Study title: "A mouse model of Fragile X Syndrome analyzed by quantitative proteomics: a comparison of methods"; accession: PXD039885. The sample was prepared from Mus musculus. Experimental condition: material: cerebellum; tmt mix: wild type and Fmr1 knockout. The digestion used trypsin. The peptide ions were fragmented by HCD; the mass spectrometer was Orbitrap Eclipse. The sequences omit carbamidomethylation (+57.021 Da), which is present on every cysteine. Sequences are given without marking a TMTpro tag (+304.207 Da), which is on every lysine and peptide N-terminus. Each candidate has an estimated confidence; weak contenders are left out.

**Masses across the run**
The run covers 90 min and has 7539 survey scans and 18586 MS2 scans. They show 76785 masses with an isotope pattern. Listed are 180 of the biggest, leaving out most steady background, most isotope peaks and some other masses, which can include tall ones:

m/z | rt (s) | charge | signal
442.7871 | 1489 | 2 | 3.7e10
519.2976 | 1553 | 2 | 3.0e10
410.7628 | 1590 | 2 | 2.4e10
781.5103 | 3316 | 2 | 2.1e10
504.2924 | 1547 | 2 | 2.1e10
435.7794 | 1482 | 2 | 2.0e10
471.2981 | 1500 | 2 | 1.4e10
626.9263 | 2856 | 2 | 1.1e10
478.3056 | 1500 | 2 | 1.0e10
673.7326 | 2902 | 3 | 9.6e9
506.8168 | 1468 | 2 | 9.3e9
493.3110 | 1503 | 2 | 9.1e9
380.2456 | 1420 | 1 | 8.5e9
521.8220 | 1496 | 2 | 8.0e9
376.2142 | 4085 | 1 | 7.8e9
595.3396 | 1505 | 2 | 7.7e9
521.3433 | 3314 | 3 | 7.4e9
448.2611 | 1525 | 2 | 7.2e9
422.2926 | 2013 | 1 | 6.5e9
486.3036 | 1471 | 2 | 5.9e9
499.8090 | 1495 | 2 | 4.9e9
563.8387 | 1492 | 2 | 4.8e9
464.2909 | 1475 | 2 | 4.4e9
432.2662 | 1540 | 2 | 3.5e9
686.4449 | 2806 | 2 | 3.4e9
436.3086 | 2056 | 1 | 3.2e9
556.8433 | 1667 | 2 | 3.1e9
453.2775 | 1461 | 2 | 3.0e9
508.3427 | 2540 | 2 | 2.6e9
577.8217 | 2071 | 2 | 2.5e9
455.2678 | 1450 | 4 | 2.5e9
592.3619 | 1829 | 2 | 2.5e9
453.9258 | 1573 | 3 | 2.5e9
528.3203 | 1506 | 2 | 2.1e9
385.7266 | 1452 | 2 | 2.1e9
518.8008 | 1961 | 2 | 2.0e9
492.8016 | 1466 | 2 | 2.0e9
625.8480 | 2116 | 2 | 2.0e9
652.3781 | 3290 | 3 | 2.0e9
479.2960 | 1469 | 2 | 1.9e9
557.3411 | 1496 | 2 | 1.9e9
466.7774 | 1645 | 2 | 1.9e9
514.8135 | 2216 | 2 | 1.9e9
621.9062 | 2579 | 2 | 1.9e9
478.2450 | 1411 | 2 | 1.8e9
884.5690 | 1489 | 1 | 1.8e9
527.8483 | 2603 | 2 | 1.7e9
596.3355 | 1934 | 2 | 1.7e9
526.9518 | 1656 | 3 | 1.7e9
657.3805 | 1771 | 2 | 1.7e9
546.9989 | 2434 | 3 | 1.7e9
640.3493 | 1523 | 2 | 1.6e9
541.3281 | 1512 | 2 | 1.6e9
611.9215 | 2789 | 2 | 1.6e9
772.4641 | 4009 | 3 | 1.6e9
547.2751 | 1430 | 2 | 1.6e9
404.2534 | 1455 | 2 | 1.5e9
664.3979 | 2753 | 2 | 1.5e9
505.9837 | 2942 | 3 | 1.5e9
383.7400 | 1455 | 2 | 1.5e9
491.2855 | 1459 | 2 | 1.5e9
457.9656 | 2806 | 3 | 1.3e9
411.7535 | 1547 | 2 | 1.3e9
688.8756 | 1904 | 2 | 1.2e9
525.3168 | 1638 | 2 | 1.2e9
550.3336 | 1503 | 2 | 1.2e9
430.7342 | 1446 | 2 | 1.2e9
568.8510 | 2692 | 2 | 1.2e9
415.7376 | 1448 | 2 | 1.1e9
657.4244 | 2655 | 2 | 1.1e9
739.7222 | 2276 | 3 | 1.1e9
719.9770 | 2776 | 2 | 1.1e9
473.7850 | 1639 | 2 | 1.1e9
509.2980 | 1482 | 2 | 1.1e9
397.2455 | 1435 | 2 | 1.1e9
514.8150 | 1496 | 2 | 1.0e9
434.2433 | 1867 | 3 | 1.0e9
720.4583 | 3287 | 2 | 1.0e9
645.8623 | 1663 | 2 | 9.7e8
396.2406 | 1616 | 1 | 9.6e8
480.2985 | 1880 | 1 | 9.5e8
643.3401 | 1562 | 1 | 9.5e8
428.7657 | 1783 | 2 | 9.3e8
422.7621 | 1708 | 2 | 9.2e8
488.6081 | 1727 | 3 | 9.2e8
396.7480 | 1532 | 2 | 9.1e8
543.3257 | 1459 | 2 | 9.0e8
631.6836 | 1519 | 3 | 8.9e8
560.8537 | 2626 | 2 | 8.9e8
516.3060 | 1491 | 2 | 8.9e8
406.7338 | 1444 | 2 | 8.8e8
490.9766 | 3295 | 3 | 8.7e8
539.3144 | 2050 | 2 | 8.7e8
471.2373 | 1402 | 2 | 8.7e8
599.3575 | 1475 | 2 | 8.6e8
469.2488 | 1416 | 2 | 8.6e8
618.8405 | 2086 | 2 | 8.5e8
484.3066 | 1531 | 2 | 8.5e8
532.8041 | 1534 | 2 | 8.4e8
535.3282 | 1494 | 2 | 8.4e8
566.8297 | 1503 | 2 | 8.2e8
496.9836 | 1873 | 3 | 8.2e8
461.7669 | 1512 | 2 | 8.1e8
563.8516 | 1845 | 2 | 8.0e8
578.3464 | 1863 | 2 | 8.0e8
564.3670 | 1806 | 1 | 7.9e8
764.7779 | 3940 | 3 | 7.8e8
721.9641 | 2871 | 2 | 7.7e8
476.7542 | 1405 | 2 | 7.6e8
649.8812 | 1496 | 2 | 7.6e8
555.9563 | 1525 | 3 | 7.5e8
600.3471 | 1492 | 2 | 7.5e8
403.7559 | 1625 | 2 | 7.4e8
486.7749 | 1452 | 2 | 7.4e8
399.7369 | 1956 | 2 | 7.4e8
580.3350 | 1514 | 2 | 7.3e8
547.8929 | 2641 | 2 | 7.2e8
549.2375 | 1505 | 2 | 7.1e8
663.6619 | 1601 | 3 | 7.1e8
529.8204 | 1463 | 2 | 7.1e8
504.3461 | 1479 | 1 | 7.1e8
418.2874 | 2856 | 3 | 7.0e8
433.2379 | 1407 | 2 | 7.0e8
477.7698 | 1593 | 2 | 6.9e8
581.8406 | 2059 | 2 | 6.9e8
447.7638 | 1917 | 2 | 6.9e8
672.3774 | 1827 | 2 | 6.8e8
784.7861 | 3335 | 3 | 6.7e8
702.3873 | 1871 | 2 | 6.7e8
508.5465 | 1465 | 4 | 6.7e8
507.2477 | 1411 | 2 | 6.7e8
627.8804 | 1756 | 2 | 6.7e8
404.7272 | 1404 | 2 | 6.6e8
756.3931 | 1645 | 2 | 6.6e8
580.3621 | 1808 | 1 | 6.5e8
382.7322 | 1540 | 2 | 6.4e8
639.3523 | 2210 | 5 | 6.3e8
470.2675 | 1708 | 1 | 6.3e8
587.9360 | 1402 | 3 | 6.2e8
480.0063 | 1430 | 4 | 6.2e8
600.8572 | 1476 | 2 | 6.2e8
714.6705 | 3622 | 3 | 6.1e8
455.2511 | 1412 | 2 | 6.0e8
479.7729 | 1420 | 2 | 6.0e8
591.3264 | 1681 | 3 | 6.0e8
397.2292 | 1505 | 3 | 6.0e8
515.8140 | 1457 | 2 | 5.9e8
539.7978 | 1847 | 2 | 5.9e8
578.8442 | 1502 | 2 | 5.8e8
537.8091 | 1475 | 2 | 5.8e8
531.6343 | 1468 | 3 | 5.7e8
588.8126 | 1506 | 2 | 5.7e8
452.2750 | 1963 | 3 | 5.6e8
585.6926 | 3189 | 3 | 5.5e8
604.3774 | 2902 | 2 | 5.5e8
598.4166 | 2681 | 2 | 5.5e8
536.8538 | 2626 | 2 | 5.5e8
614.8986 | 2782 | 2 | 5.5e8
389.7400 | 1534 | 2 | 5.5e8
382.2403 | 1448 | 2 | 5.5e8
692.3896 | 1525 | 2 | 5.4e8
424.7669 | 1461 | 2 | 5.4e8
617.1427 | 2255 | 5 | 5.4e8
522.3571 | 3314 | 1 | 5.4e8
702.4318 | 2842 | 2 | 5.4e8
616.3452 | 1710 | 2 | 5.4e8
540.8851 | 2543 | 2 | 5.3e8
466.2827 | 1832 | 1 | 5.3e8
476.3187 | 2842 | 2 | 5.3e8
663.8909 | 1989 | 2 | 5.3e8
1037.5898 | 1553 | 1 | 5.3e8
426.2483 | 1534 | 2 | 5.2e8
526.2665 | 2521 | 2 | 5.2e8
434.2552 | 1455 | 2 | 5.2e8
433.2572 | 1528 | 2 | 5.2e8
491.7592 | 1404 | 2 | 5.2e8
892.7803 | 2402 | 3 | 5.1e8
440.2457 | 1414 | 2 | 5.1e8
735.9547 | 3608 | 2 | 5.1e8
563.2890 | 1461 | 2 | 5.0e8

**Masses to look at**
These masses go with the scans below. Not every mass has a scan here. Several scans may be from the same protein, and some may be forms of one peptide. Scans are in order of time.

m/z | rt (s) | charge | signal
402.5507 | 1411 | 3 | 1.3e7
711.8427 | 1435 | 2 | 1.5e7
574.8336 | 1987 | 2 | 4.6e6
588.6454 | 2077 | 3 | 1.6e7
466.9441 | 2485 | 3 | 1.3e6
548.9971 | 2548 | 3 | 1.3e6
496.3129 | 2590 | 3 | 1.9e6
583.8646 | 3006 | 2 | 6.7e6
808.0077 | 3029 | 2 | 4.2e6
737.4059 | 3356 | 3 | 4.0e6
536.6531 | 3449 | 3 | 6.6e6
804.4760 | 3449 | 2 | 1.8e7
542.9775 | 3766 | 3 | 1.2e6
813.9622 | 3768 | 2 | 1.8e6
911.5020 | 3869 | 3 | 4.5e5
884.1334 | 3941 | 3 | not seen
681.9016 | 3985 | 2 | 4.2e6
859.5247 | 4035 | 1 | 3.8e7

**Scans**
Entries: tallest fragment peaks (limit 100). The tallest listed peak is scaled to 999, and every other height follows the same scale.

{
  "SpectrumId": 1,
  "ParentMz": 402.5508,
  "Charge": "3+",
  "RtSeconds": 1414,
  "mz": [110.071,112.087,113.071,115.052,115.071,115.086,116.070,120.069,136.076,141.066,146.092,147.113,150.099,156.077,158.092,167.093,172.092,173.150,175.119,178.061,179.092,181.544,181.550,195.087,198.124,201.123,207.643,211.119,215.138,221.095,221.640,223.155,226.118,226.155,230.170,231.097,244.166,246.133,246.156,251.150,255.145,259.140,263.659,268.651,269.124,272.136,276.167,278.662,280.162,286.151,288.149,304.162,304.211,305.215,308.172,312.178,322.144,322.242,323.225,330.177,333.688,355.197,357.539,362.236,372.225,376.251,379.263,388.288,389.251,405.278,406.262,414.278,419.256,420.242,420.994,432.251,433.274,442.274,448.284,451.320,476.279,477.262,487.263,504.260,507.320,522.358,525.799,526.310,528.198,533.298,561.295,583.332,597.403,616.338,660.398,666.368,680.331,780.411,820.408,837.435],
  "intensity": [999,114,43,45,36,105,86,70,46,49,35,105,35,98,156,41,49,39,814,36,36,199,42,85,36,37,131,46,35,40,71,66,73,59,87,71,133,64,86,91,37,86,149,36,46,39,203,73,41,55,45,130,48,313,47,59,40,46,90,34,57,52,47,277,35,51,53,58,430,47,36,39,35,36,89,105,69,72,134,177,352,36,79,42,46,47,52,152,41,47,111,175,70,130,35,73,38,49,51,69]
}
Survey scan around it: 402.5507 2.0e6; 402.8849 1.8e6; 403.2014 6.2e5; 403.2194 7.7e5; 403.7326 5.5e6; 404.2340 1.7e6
Interpreted peaks: 110.07 (imm. H); 112.09 (imm. R-NH3); 158.09 (y1-NH3+); 167.09 (internal GH-CO); 175.12 (y1+); 195.09 (internal GH); 215.14 (internal LT); 223.16 (internal HL-CO); 251.15 (internal HL); 255.15 (y4-NH3++); 259.14 (y2-NH3+); 263.66 (y4++); 276.17 (y2+); 305.22 (intact tag); 308.17 (internal GHL); 362.24 (b1+); 372.23 (y3-NH3+); 389.25 (y3+); 448.28 (a2+); 476.28 (b2+); 526.31 (y4+); 583.33 (y5+); 616.34 (b4-CH4SO+); 666.37 (y6-CH4SO+); 680.33 (b4+); 780.41 (y7-CH4SO+)
Sequences that fit:
* GNM[Oxidation]GHLTR - 0.99

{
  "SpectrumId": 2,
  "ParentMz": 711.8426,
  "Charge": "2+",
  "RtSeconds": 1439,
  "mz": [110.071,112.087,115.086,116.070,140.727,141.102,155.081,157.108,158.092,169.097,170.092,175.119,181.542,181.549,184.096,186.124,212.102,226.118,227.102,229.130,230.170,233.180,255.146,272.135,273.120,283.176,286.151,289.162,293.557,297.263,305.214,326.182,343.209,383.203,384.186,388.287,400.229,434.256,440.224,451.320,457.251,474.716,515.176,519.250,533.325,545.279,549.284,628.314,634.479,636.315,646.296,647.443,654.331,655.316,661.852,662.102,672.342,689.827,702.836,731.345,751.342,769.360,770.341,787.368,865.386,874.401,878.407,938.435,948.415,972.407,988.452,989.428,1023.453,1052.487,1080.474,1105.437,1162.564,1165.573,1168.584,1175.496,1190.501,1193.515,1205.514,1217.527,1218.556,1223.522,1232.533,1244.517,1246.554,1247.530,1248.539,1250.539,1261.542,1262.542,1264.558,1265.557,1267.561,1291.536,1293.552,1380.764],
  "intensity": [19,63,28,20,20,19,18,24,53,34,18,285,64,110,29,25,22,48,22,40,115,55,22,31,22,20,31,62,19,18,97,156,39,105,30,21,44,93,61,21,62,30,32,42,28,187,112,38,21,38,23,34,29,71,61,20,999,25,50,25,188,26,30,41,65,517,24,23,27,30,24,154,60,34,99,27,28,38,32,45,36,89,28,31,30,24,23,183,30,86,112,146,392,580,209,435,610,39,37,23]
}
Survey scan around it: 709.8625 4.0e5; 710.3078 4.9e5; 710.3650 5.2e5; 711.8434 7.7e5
Interpreted peaks: 112.09 (imm. R-NH3); 141.10 (internal PA-CO); 155.08 (internal GP); 157.11 (y1-H2O+); 158.09 (y1-NH3+); 169.10 (internal PA); 175.12 (y1+); 212.10 (internal GGP); 226.12 (internal GPA); 229.13 (y2-NH3+); 273.12 (internal GGTG); 305.21 (intact tag); 326.18 (y3-NH3+); 343.21 (y3+); 383.20 (y4-NH3+); 400.23 (y4+); 434.26 (b1+); 440.22 (y5-NH3+); 457.25 (y5+); 549.28 (b2+); 636.32 (b3+); 654.33 (y8-H2O+); 655.32 (y8-NH3+); 672.34 (y8+); 702.84 (p-H2O++); 751.34 (b4+); 769.36 (y9-H2O+); 770.34 (y9-NH3+); 787.37 (y9+); 865.39 (b6+); 874.40 (y10+); 948.42 (b7-H2O+); 972.41 (y11-NH3+); 989.43 (y11+); 1023.45 (b8+); 1052.49 (a9+); 1080.47 (b9+)
Sequences that fit:
* EDSDGGTGGPAR - 0.99

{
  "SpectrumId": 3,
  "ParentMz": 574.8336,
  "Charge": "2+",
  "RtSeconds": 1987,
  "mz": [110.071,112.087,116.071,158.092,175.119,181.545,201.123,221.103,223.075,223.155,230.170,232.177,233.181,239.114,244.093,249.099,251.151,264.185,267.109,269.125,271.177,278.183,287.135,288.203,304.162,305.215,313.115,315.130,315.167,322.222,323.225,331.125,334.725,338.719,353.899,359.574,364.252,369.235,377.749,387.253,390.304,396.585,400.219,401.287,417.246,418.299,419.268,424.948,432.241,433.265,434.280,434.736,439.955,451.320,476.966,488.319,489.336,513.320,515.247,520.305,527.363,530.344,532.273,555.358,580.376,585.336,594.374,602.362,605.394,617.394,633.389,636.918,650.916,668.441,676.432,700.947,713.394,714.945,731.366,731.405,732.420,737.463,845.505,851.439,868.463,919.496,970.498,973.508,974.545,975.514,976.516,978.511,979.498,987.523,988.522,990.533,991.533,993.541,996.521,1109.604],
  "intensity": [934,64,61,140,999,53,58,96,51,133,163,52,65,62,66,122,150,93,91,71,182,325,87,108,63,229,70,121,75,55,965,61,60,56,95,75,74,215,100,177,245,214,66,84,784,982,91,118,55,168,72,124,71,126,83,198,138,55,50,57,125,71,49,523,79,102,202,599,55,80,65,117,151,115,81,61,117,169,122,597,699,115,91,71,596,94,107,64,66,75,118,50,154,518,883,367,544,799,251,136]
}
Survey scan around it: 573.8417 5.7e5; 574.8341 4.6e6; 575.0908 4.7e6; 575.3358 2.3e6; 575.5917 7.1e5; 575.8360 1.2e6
Interpreted peaks: 112.09 (imm. R-NH3); 158.09 (y1-NH3+); 175.12 (y1+); 287.14 (y2-NH3+); 304.16 (y2+); 305.22 (intact tag); 315.13 (internal AQD); 390.30 (a1+); 400.22 (y3-NH3+); 417.25 (y3+); 418.30 (b1+); 489.34 (b2+); 515.25 (y4-NH3+); 532.27 (y4+); 617.39 (b3+); 731.37 (y6+); 732.42 (b4+); 845.51 (b5+); 974.55 (b6+)
Sequences that fit:
* IAQDIER - 0.99

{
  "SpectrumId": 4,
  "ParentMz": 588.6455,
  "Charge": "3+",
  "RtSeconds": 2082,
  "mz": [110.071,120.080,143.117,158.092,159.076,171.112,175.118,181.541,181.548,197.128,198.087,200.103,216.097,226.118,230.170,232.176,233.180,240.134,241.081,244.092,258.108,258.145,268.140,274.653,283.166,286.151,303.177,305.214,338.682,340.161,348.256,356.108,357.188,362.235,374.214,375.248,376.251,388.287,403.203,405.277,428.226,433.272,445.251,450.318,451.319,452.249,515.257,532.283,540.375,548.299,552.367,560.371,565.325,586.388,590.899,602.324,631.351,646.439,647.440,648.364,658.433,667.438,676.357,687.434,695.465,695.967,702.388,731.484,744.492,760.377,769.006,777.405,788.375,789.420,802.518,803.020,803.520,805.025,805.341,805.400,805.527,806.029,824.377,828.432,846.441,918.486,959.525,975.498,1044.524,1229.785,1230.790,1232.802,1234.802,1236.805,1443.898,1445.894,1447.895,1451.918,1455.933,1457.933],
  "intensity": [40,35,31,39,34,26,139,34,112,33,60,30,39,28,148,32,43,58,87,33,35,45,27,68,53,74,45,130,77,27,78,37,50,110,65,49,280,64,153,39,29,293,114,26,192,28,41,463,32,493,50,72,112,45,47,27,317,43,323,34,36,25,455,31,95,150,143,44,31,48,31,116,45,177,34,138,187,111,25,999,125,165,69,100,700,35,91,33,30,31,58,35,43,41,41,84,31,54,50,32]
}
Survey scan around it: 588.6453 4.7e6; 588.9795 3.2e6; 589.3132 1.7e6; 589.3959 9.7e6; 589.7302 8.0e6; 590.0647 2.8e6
Interpreted peaks: 143.12 (internal IG-CO); 158.09 (y1-NH3+); 159.08 (internal SA); 171.11 (internal IG); 175.12 (y1+); 198.09 (internal GSA-H2O); 200.10 (internal AQ); 216.10 (internal GSA); 240.13 (internal IGS-H2O); 244.09 (internal DQ); 258.11 (internal QE); 258.15 (internal IGS); 286.15 (y2-NH3+); 303.18 (y2+); 305.21 (intact tag); 357.19 (y3-NH3+); 362.24 (b1+); 374.21 (y3+); 405.28 (a2+); 428.23 (y4-NH3+); 433.27 (b2+); 445.25 (y4+); 515.26 (y5-NH3+); 532.28 (y5+); 548.30 (b3+); 631.35 (y6+); 648.36 (a4+); 676.36 (b4+); 702.39 (y7+); 777.41 (a5+); 788.38 (b5-NH3+); 789.42 (y8+); 805.40 (b5+); 828.43 (y9-H2O+); 846.44 (y9+); 918.49 (b6+); 959.53 (y10+); 975.50 (b7+); 1044.52 (b8-H2O+)
Sequences that fit:
* GADQEIGSAVSAAQR - 0.99

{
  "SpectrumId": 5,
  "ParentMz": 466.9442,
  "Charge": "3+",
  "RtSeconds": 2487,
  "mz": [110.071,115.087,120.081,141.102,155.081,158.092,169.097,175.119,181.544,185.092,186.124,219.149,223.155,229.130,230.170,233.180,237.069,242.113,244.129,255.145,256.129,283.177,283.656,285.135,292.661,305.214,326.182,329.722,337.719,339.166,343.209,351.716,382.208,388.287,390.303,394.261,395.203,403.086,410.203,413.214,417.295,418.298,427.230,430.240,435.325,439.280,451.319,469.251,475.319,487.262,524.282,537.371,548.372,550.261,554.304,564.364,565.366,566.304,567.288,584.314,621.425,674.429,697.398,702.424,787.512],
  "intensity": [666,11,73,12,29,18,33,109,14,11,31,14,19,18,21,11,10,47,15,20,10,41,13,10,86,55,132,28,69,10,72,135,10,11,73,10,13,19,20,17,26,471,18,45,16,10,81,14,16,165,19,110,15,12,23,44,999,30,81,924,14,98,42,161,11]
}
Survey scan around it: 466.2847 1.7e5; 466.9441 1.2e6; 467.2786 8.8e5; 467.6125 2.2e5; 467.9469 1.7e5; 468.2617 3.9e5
Interpreted peaks: 110.07 (imm. H); 120.08 (imm. F); 141.10 (internal PA-CO); 155.08 (internal PG); 158.09 (y1-NH3+); 169.10 (internal PA); 175.12 (y1+); 185.09 (internal SP); 229.13 (y2-NH3+); 242.11 (internal PGS); 256.13 (internal SPA); 283.66 (y6-H2O++); 285.14 (internal FH); 292.66 (y6++); 305.21 (intact tag); 326.18 (y3-NH3+); 339.17 (internal PGSP); 343.21 (y3+); 351.72 (b3++); 390.30 (a1+); 410.20 (internal PGSPA); 413.21 (y4-NH3+); 418.30 (b1+); 430.24 (y4+); 469.25 (y5-H2O+); 487.26 (y5+); 537.37 (a2+); 565.37 (b2+); 566.30 (y6-H2O+); 567.29 (y6-NH3+); 584.31 (y6+); 674.43 (a3+); 697.40 (y7+); 702.42 (b3+)
Sequences that fit:
* LFHIPGSPAR - 0.99

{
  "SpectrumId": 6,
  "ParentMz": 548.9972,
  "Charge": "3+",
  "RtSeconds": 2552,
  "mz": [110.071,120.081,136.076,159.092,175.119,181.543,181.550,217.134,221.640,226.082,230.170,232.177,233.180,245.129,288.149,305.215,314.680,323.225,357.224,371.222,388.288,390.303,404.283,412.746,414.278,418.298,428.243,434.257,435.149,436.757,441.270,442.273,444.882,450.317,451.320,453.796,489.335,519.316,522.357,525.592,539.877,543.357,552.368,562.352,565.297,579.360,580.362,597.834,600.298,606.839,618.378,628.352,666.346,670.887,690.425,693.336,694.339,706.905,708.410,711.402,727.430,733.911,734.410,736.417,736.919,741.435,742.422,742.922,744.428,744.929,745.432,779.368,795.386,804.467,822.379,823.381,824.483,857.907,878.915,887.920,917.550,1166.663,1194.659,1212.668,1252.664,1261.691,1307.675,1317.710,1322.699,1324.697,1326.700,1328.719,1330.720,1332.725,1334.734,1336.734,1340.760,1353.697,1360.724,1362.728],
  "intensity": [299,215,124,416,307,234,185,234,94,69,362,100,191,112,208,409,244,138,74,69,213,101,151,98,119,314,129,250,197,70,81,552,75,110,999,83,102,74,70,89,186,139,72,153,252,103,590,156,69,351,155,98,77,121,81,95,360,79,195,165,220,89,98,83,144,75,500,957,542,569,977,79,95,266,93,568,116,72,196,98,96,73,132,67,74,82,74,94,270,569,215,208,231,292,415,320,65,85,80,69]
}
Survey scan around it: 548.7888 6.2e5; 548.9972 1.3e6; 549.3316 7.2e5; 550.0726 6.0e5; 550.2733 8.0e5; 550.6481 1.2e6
Interpreted peaks: 120.08 (imm. F); 305.22 (intact tag); 404.28 (b1+); 412.75 (y4++); 451.32 (y1+); 543.36 (b2-NH3+); 562.35 (y2-H2O+); 580.36 (y2+); 597.83 (b7++); 690.43 (b3-NH3+); 711.40 (y3+); 804.47 (b4-NH3+); 824.48 (y4+); 917.55 (b5-NH3+); 1166.66 (a7+); 1194.66 (b7+)
Sequences that fit:
* VRFNLMEK - 0.99

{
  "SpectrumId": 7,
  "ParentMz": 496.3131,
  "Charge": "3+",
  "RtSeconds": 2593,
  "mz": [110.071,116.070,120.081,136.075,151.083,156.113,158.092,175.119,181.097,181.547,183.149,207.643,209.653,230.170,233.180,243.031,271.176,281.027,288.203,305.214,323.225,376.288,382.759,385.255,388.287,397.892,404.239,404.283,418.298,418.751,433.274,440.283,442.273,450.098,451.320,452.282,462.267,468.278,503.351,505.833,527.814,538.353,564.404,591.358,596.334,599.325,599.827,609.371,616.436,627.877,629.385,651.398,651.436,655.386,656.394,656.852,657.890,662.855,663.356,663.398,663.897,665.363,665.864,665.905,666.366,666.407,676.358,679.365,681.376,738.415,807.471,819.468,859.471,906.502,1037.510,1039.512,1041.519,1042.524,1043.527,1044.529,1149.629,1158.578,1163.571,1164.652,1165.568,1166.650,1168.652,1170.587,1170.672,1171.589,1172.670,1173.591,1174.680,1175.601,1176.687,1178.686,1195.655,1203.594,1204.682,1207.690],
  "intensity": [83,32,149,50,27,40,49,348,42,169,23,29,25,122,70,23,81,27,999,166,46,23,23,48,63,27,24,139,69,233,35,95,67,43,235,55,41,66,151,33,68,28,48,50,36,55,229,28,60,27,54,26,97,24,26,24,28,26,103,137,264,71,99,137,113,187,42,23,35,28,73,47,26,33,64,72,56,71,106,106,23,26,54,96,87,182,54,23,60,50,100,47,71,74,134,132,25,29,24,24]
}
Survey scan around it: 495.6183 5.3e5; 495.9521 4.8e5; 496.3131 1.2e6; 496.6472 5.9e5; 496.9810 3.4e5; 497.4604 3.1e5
Interpreted peaks: 120.08 (imm. F); 305.21 (intact tag); 418.75 (b4++); 451.32 (y1+); 452.28 (b1+); 462.27 (b5++); 564.40 (y2+); 591.36 (b2-NH3+); 651.44 (y3+); 819.47 (b4-NH3+); 906.50 (b5-NH3+)
Sequences that fit:
* FRLDSLK - 0.90

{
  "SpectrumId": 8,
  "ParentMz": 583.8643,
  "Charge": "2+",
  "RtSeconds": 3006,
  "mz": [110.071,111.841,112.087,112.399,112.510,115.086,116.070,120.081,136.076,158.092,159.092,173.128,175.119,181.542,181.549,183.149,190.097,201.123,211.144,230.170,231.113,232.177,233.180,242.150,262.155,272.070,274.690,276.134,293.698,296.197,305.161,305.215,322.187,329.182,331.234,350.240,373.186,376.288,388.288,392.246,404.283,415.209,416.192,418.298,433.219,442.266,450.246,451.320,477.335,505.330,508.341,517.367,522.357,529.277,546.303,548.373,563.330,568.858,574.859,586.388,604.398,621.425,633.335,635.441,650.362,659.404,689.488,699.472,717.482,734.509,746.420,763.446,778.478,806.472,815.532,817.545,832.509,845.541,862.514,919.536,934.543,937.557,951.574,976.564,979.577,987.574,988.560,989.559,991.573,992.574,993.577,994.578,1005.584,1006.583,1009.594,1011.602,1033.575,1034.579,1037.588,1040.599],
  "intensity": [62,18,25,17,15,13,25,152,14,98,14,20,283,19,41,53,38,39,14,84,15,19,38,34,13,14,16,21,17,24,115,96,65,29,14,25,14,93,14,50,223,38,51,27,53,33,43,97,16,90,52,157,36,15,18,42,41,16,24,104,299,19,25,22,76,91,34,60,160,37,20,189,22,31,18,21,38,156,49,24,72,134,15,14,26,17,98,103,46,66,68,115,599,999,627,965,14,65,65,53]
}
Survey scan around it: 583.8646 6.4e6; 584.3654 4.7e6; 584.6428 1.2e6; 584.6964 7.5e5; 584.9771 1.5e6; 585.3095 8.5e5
Interpreted peaks: 112.09 (imm. R-NH3); 120.08 (imm. F); 158.09 (y1-NH3+); 175.12 (y1+); 305.16 (y2-NH3+); 305.22 (intact tag); 322.19 (y2+); 329.18 (internal SLQ); 376.29 (a1+); 404.28 (b1+); 433.22 (y3-NH3+); 442.27 (internal LSLQ); 450.25 (y3+); 517.37 (b2+); 546.30 (y4-NH3+); 563.33 (y4+); 574.86 (p-H2O++); 586.39 (b3-H2O+); 604.40 (b3+); 633.34 (y5-NH3+); 650.36 (y5+); 689.49 (a4+); 699.47 (b4-H2O+); 717.48 (b4+); 746.42 (y6-NH3+); 763.45 (y6+); 817.55 (a5+); 845.54 (b5+)
Sequences that fit:
* VLSLQFR - 0.99

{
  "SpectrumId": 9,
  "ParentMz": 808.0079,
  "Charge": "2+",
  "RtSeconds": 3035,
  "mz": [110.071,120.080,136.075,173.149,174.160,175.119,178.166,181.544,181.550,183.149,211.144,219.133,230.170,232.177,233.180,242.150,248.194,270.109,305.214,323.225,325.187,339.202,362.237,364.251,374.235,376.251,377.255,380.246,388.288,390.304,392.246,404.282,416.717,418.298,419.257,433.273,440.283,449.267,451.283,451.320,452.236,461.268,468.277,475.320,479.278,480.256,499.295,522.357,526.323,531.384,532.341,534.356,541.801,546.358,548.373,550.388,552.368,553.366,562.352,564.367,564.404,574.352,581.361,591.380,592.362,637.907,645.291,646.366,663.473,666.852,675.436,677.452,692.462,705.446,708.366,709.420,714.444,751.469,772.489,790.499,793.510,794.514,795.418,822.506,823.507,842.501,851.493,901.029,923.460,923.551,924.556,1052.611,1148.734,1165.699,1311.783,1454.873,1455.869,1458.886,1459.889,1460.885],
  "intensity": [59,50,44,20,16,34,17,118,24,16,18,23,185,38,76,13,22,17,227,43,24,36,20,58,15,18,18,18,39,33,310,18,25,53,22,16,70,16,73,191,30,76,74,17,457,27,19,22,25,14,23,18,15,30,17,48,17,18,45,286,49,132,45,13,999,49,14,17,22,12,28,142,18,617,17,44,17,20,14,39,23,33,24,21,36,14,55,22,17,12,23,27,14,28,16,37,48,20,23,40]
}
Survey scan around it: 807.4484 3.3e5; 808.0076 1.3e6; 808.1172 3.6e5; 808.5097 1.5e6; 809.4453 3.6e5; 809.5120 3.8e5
Interpreted peaks: 136.08 (imm. Y); 305.21 (intact tag); 440.28 (a1+); 451.32 (y1+); 468.28 (b1+); 553.37 (a2+); 564.40 (y2+); 581.36 (b2+); 675.44 (y3-NH3+); 692.46 (y3+); 709.42 (b3+); 793.51 (y4+); 794.51 (a4+); 822.51 (b4+); 923.55 (b5+)
Sequences that fit:
* YIQLTQLK - 0.90

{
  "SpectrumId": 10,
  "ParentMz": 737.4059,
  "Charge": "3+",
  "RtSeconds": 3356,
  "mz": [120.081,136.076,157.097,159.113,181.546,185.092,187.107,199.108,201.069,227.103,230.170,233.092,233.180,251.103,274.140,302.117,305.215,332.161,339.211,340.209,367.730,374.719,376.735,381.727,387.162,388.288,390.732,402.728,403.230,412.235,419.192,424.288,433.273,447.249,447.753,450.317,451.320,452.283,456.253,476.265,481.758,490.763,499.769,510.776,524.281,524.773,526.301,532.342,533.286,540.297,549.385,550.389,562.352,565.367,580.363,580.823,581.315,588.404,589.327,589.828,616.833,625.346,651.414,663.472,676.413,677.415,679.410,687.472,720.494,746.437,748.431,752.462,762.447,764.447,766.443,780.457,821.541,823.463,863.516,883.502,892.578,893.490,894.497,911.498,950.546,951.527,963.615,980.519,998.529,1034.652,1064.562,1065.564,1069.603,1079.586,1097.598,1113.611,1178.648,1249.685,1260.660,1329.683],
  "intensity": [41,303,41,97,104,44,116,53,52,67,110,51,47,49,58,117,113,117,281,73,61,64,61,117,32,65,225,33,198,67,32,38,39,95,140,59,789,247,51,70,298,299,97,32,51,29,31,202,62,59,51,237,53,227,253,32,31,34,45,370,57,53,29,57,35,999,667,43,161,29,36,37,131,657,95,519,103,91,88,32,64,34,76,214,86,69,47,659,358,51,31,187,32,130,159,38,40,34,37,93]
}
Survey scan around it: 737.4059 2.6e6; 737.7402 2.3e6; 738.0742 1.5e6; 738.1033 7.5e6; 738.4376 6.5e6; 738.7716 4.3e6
Interpreted peaks: 120.08 (imm. F); 136.08 (imm. Y); 157.10 (internal SP-CO); 159.11 (internal SV-CO); 185.09 (internal SP); 187.11 (internal SV); 199.11 (internal PE-CO); 227.10 (internal PE); 233.09 (internal YS-H2O); 251.10 (internal YS); 274.14 (internal SVS); 305.22 (intact tag); 339.21 (y3++); 424.29 (a1+); 451.32 (y1+); 452.28 (b1+); 562.35 (y2-H2O+); 565.37 (b2+); 580.36 (y2+); 651.41 (a3+); 677.42 (y3+); 679.41 (b3+); 746.44 (y4-H2O+); 752.46 (a4+); 762.45 (b4-H2O+); 764.45 (y4+); 780.46 (b4+); 863.52 (y5+); 883.50 (a5+); 893.49 (b5-H2O+); 911.50 (b5+); 950.55 (y6+); 980.52 (b6-H2O+); 998.53 (b6+); 1069.60 (a7+); 1079.59 (b7-H2O+); 1097.60 (b7+); 1113.61 (y7+); 1260.66 (b8+); 1329.68 (b9-H2O+)
Sequences that fit:
* FLNTMSVYSVSPEK - 0.99

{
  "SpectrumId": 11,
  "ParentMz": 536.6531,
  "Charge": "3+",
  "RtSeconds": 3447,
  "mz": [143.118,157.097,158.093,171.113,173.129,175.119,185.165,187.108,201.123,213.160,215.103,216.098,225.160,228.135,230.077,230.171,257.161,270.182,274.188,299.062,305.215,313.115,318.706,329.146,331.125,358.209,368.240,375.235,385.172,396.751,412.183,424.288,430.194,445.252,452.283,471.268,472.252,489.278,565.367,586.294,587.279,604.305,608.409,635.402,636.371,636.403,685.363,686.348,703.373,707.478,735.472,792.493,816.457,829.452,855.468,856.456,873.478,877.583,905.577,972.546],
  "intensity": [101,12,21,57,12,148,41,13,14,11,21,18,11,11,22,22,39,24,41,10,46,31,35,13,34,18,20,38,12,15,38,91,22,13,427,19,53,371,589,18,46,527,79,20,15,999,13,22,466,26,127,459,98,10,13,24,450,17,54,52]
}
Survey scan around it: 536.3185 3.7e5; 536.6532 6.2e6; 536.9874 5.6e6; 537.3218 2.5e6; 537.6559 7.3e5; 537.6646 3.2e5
Interpreted peaks: 143.12 (internal AV-CO); 157.10 (internal VG); 158.09 (y1-NH3+); 171.11 (internal AV); 173.13 (internal TV-CO); 175.12 (y1+); 185.17 (internal LV-CO); 187.11 (internal VD-CO); 201.12 (internal TV); 213.16 (internal LV); 215.10 (internal VD); 216.10 (internal NT); 228.14 (internal AVG); 230.08 (internal DN); 257.16 (y2-NH3+); 270.18 (internal VGL); 274.19 (y2+); 305.22 (intact tag); 313.12 (internal DNT-H2O); 329.15 (internal VDN); 331.13 (internal DNT); 358.21 (y3-NH3+); 375.24 (y3+); 424.29 (a1+); 430.19 (internal VDNT); 452.28 (b1+); 471.27 (y4-H2O+); 472.25 (y4-NH3+); 489.28 (y4+); 565.37 (b2+); 586.29 (y5-H2O+); 587.28 (y5-NH3+); 604.31 (y5+); 608.41 (a3+); 636.40 (b3+); 685.36 (y6-H2O+); 686.35 (y6-NH3+); 703.37 (y6+); 707.48 (a4+); 735.47 (b4+); 792.49 (b5+); 816.46 (y7+); 855.47 (y8-H2O+); 856.46 (y8-NH3+); 873.48 (y8+); 877.58 (a6+); 905.58 (b6+); 972.55 (y9+)
Sequences that fit:
* FLAVGLVDNTVR - 0.99

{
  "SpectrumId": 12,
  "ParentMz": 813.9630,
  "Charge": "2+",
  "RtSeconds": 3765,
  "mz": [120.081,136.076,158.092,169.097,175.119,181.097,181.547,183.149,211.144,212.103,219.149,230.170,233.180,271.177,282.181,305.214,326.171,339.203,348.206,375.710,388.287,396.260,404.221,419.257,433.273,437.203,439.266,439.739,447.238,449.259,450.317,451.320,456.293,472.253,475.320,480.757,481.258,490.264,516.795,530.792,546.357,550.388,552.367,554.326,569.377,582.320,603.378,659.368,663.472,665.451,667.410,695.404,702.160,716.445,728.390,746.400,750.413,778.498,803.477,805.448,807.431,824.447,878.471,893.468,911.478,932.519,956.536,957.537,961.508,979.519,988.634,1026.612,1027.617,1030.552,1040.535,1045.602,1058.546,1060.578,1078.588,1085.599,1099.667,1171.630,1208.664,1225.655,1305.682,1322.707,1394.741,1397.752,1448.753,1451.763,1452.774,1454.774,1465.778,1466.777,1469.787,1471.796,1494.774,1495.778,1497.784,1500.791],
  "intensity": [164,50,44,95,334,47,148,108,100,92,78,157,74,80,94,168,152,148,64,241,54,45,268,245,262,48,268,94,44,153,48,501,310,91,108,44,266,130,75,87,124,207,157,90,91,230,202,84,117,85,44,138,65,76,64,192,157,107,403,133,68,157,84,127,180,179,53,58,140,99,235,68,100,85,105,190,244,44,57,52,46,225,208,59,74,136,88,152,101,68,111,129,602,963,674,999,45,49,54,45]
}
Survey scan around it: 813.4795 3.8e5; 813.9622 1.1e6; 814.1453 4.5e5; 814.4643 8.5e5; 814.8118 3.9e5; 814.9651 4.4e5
Interpreted peaks: 120.08 (imm. F); 136.08 (imm. Y); 158.09 (y1-NH3+); 175.12 (y1+); 271.18 (y2-NH3+); 282.18 (internal LPA); 305.21 (intact tag); 419.26 (b1+); 439.27 (y4-NH3+); 456.29 (y4+); 554.33 (a2+); 569.38 (y5+); 582.32 (b2+); 667.41 (a3+); 695.40 (b3+); 716.45 (y6+); 803.48 (y7+); 805.45 (p-NH3++); 824.45 (b4+); 893.47 (b5-H2O+); 911.48 (b5+); 932.52 (y8+); 1030.55 (a6+); 1040.54 (b6-H2O+); 1045.60 (y9+); 1058.55 (b6+); 1171.63 (b7+); 1208.66 (y10+)
Sequences that fit:
* NYIESFLPALR - 0.99

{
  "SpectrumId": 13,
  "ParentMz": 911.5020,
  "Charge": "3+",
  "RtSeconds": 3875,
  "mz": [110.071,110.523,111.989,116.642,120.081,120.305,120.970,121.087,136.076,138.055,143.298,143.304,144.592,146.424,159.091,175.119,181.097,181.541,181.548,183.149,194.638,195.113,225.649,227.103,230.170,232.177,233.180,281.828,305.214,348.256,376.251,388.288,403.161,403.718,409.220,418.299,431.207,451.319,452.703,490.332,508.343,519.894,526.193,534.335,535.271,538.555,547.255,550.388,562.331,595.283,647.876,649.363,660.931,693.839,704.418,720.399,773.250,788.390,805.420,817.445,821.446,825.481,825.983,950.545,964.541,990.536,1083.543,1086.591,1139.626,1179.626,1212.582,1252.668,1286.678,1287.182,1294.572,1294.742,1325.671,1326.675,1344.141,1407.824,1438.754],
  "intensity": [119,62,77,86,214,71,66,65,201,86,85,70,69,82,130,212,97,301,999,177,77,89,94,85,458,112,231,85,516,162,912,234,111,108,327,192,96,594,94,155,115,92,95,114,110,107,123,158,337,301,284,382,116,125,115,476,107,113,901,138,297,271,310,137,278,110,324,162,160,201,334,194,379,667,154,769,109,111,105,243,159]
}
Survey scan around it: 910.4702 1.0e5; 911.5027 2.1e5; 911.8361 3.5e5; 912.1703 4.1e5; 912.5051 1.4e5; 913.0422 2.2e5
Interpreted peaks: 120.08 (imm. F); 159.09 (imm. W); 175.12 (y1+); 305.21 (intact tag); 348.26 (a1+); 376.25 (b1+); 409.22 (y3+); 490.33 (internal GK); 534.34 (a2+); 562.33 (b2+); 595.28 (y5+); 647.88 (y9++); 649.36 (b3+); 704.42 (y10++); 720.40 (b4+); 788.39 (y7-NH3+); 805.42 (y7+); 821.45 (b5+); 825.48 (y12++); 825.98 (y12++ 13C); 964.54 (b12++); 1083.54 (b7+); 1212.58 (b8+); 1294.74 (y9+); 1325.67 (b9+); 1326.68 (b9+ 13C); 1407.82 (y10+); 1438.75 (b10+)
Sequences that fit:
* AWSATFDELIGKPIGEFSR - 0.99

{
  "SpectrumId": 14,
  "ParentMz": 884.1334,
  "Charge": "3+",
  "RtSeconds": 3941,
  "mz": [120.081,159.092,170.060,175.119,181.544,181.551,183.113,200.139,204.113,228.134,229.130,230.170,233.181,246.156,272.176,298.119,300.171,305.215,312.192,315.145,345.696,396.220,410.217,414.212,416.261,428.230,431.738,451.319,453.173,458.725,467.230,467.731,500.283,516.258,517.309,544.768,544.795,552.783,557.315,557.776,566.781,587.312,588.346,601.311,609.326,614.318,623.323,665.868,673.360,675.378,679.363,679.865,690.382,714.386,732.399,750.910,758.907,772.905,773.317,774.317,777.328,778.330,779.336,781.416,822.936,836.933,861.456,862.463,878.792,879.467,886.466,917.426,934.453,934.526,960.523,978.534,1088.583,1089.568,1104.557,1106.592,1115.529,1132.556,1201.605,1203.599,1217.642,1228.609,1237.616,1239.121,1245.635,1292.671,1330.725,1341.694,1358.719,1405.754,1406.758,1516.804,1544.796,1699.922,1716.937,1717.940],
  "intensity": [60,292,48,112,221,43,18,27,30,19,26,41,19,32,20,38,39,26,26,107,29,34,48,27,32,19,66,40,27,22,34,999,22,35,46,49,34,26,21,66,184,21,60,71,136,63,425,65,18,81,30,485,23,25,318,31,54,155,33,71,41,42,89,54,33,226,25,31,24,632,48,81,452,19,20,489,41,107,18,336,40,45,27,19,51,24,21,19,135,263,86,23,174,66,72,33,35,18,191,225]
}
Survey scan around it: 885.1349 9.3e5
Interpreted peaks: 120.08 (imm. F); 159.09 (imm. W); 175.12 (y1+); 200.14 (internal QV-CO); 228.13 (internal QV); 229.13 (y2-NH3+); 246.16 (y2+); 272.18 (internal LW-CO); 300.17 (internal LW); 305.22 (intact tag); 312.19 (internal PTL); 315.15 (internal WQ); 345.70 (b3++); 410.22 (b4++); 414.21 (internal WQV); 416.26 (y4+); 428.23 (internal LWQ); 458.73 (b5-H2O++); 467.73 (b5++); 500.28 (y5-NH3+); 516.26 (b6++); 517.31 (y5+); 544.80 (y11-H2O++); 557.78 (b7-H2O++); 566.78 (b7++); 588.35 (y6+); 614.32 (b8-H2O++); 623.32 (b8++); 673.36 (b3-NH3+); 675.38 (y7+); 679.87 (b9++); 690.38 (b3+); 714.39 (y8-H2O+); 732.40 (y8+); 772.91 (b10++); 836.93 (b11++); 861.46 (y9-H2O+); 879.47 (y9+); 886.47 (b12++); 917.43 (b5-NH3+); 934.45 (b5+); 960.52 (y10-H2O+); 978.53 (y10+); 1088.58 (y11-H2O+); 1089.57 (y11-NH3+); 1104.56 (a7+); 1106.59 (y11+); 1115.53 (b7-NH3+); 1132.56 (b7+); 1217.64 (a8+); 1228.61 (b8-NH3+); 1245.64 (b8+); 1292.67 (y12+); 1330.73 (a9+); 1341.69 (b9-NH3+); 1358.72 (b9+); 1405.75 (y13+); 1406.76 (y13+ 13C); 1516.80 (a10+); 1544.80 (b10+); 1699.92 (y16-NH3+); 1716.94 (y16+); 1717.94 (y16+ 13C)
Sequences that fit:
* NRDEDPTLLWQVFGSATGLAR - 0.99

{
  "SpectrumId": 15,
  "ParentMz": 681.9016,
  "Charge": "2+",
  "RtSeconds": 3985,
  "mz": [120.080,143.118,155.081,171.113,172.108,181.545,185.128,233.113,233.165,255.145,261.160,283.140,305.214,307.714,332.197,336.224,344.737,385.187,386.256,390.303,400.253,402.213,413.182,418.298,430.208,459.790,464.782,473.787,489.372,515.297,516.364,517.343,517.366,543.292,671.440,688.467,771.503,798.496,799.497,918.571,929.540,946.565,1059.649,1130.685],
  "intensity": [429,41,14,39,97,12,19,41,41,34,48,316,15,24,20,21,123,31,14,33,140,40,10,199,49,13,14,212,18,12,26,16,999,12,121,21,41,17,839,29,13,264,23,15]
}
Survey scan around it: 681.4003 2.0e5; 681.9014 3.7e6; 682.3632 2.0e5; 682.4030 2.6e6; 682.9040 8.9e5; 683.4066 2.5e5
Interpreted peaks: 120.08 (imm. F); 143.12 (internal AV-CO); 155.08 (internal PG); 171.11 (internal AV); 185.13 (internal LA); 233.11 (y2+); 233.17 (internal FL-CO); 261.16 (internal FL); 283.14 (internal PGQ); 305.21 (intact tag); 332.20 (internal FLA); 390.30 (a1+); 418.30 (b1+); 430.21 (internal PGQF); 489.37 (a2+); 517.37 (b2+); 543.29 (internal PGQFL); 671.44 (b4+); 771.50 (a5+); 799.50 (b5+); 918.57 (a6+); 929.54 (b6-NH3+); 946.57 (b6+); 1059.65 (b7+); 1130.69 (b8+)
Sequences that fit:
* IVPGQFLAVD - 0.99

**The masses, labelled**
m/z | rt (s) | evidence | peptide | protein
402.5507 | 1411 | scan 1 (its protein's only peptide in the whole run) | GNM[Oxidation]GHLTR | Ppp6r2 (rests on one peptide)
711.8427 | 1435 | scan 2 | EDSDGGTGGPAR | Ttc9b
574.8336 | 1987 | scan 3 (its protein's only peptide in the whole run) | IAQDIER | Agtpbp1 (rests on one peptide)
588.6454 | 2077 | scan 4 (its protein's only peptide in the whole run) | GADQEIGSAVSAAQR | Eif2b4 (rests on one peptide)
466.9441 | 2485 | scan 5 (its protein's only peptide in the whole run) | LFHIPGSPAR | Plxna1 (rests on one peptide)
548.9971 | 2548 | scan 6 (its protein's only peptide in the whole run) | VRFNLMEK | Sf3b5 (rests on one peptide)
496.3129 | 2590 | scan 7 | FRLDSLK | Tbc1d1
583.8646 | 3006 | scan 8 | VLSLQFR | Ptpn23
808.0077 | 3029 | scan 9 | YIQLTQLK | Ttc9b
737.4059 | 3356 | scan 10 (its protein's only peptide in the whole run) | FLNTMSVYSVSPEK | Acp6 (rests on one peptide)
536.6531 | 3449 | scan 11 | FLAVGLVDNTVR | Sf3b3
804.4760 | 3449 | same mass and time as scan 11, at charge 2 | FLAVGLVDNTVR | Sf3b3
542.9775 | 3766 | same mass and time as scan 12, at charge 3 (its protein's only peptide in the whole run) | NYIESFLPALR | Eefsec (rests on one peptide)
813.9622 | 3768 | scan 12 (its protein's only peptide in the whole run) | NYIESFLPALR | Eefsec (rests on one peptide)
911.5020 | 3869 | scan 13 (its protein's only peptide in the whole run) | AWSATFDELIGKPIGEFSR | Slc7a1 (rests on one peptide)
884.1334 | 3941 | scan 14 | NRDEDPTLLWQVFGSATGLAR | Cacna2d1
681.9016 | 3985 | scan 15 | IVPGQFLAVD | Sf3b3
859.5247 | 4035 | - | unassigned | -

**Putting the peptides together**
- Scans 2 and 9: 2 peptides of Tetratricopeptide repeat protein 9B (Ttc9b, Q9D6E4). These scans cover residues 208-215 and 224-235 of its 239 residues.
- Scans 11 and 15: 2 peptides of Splicing factor 3B subunit 3 (Sf3b3, Q921M3). These scans cover residues 115-124 and 604-615 of its 1217 residues.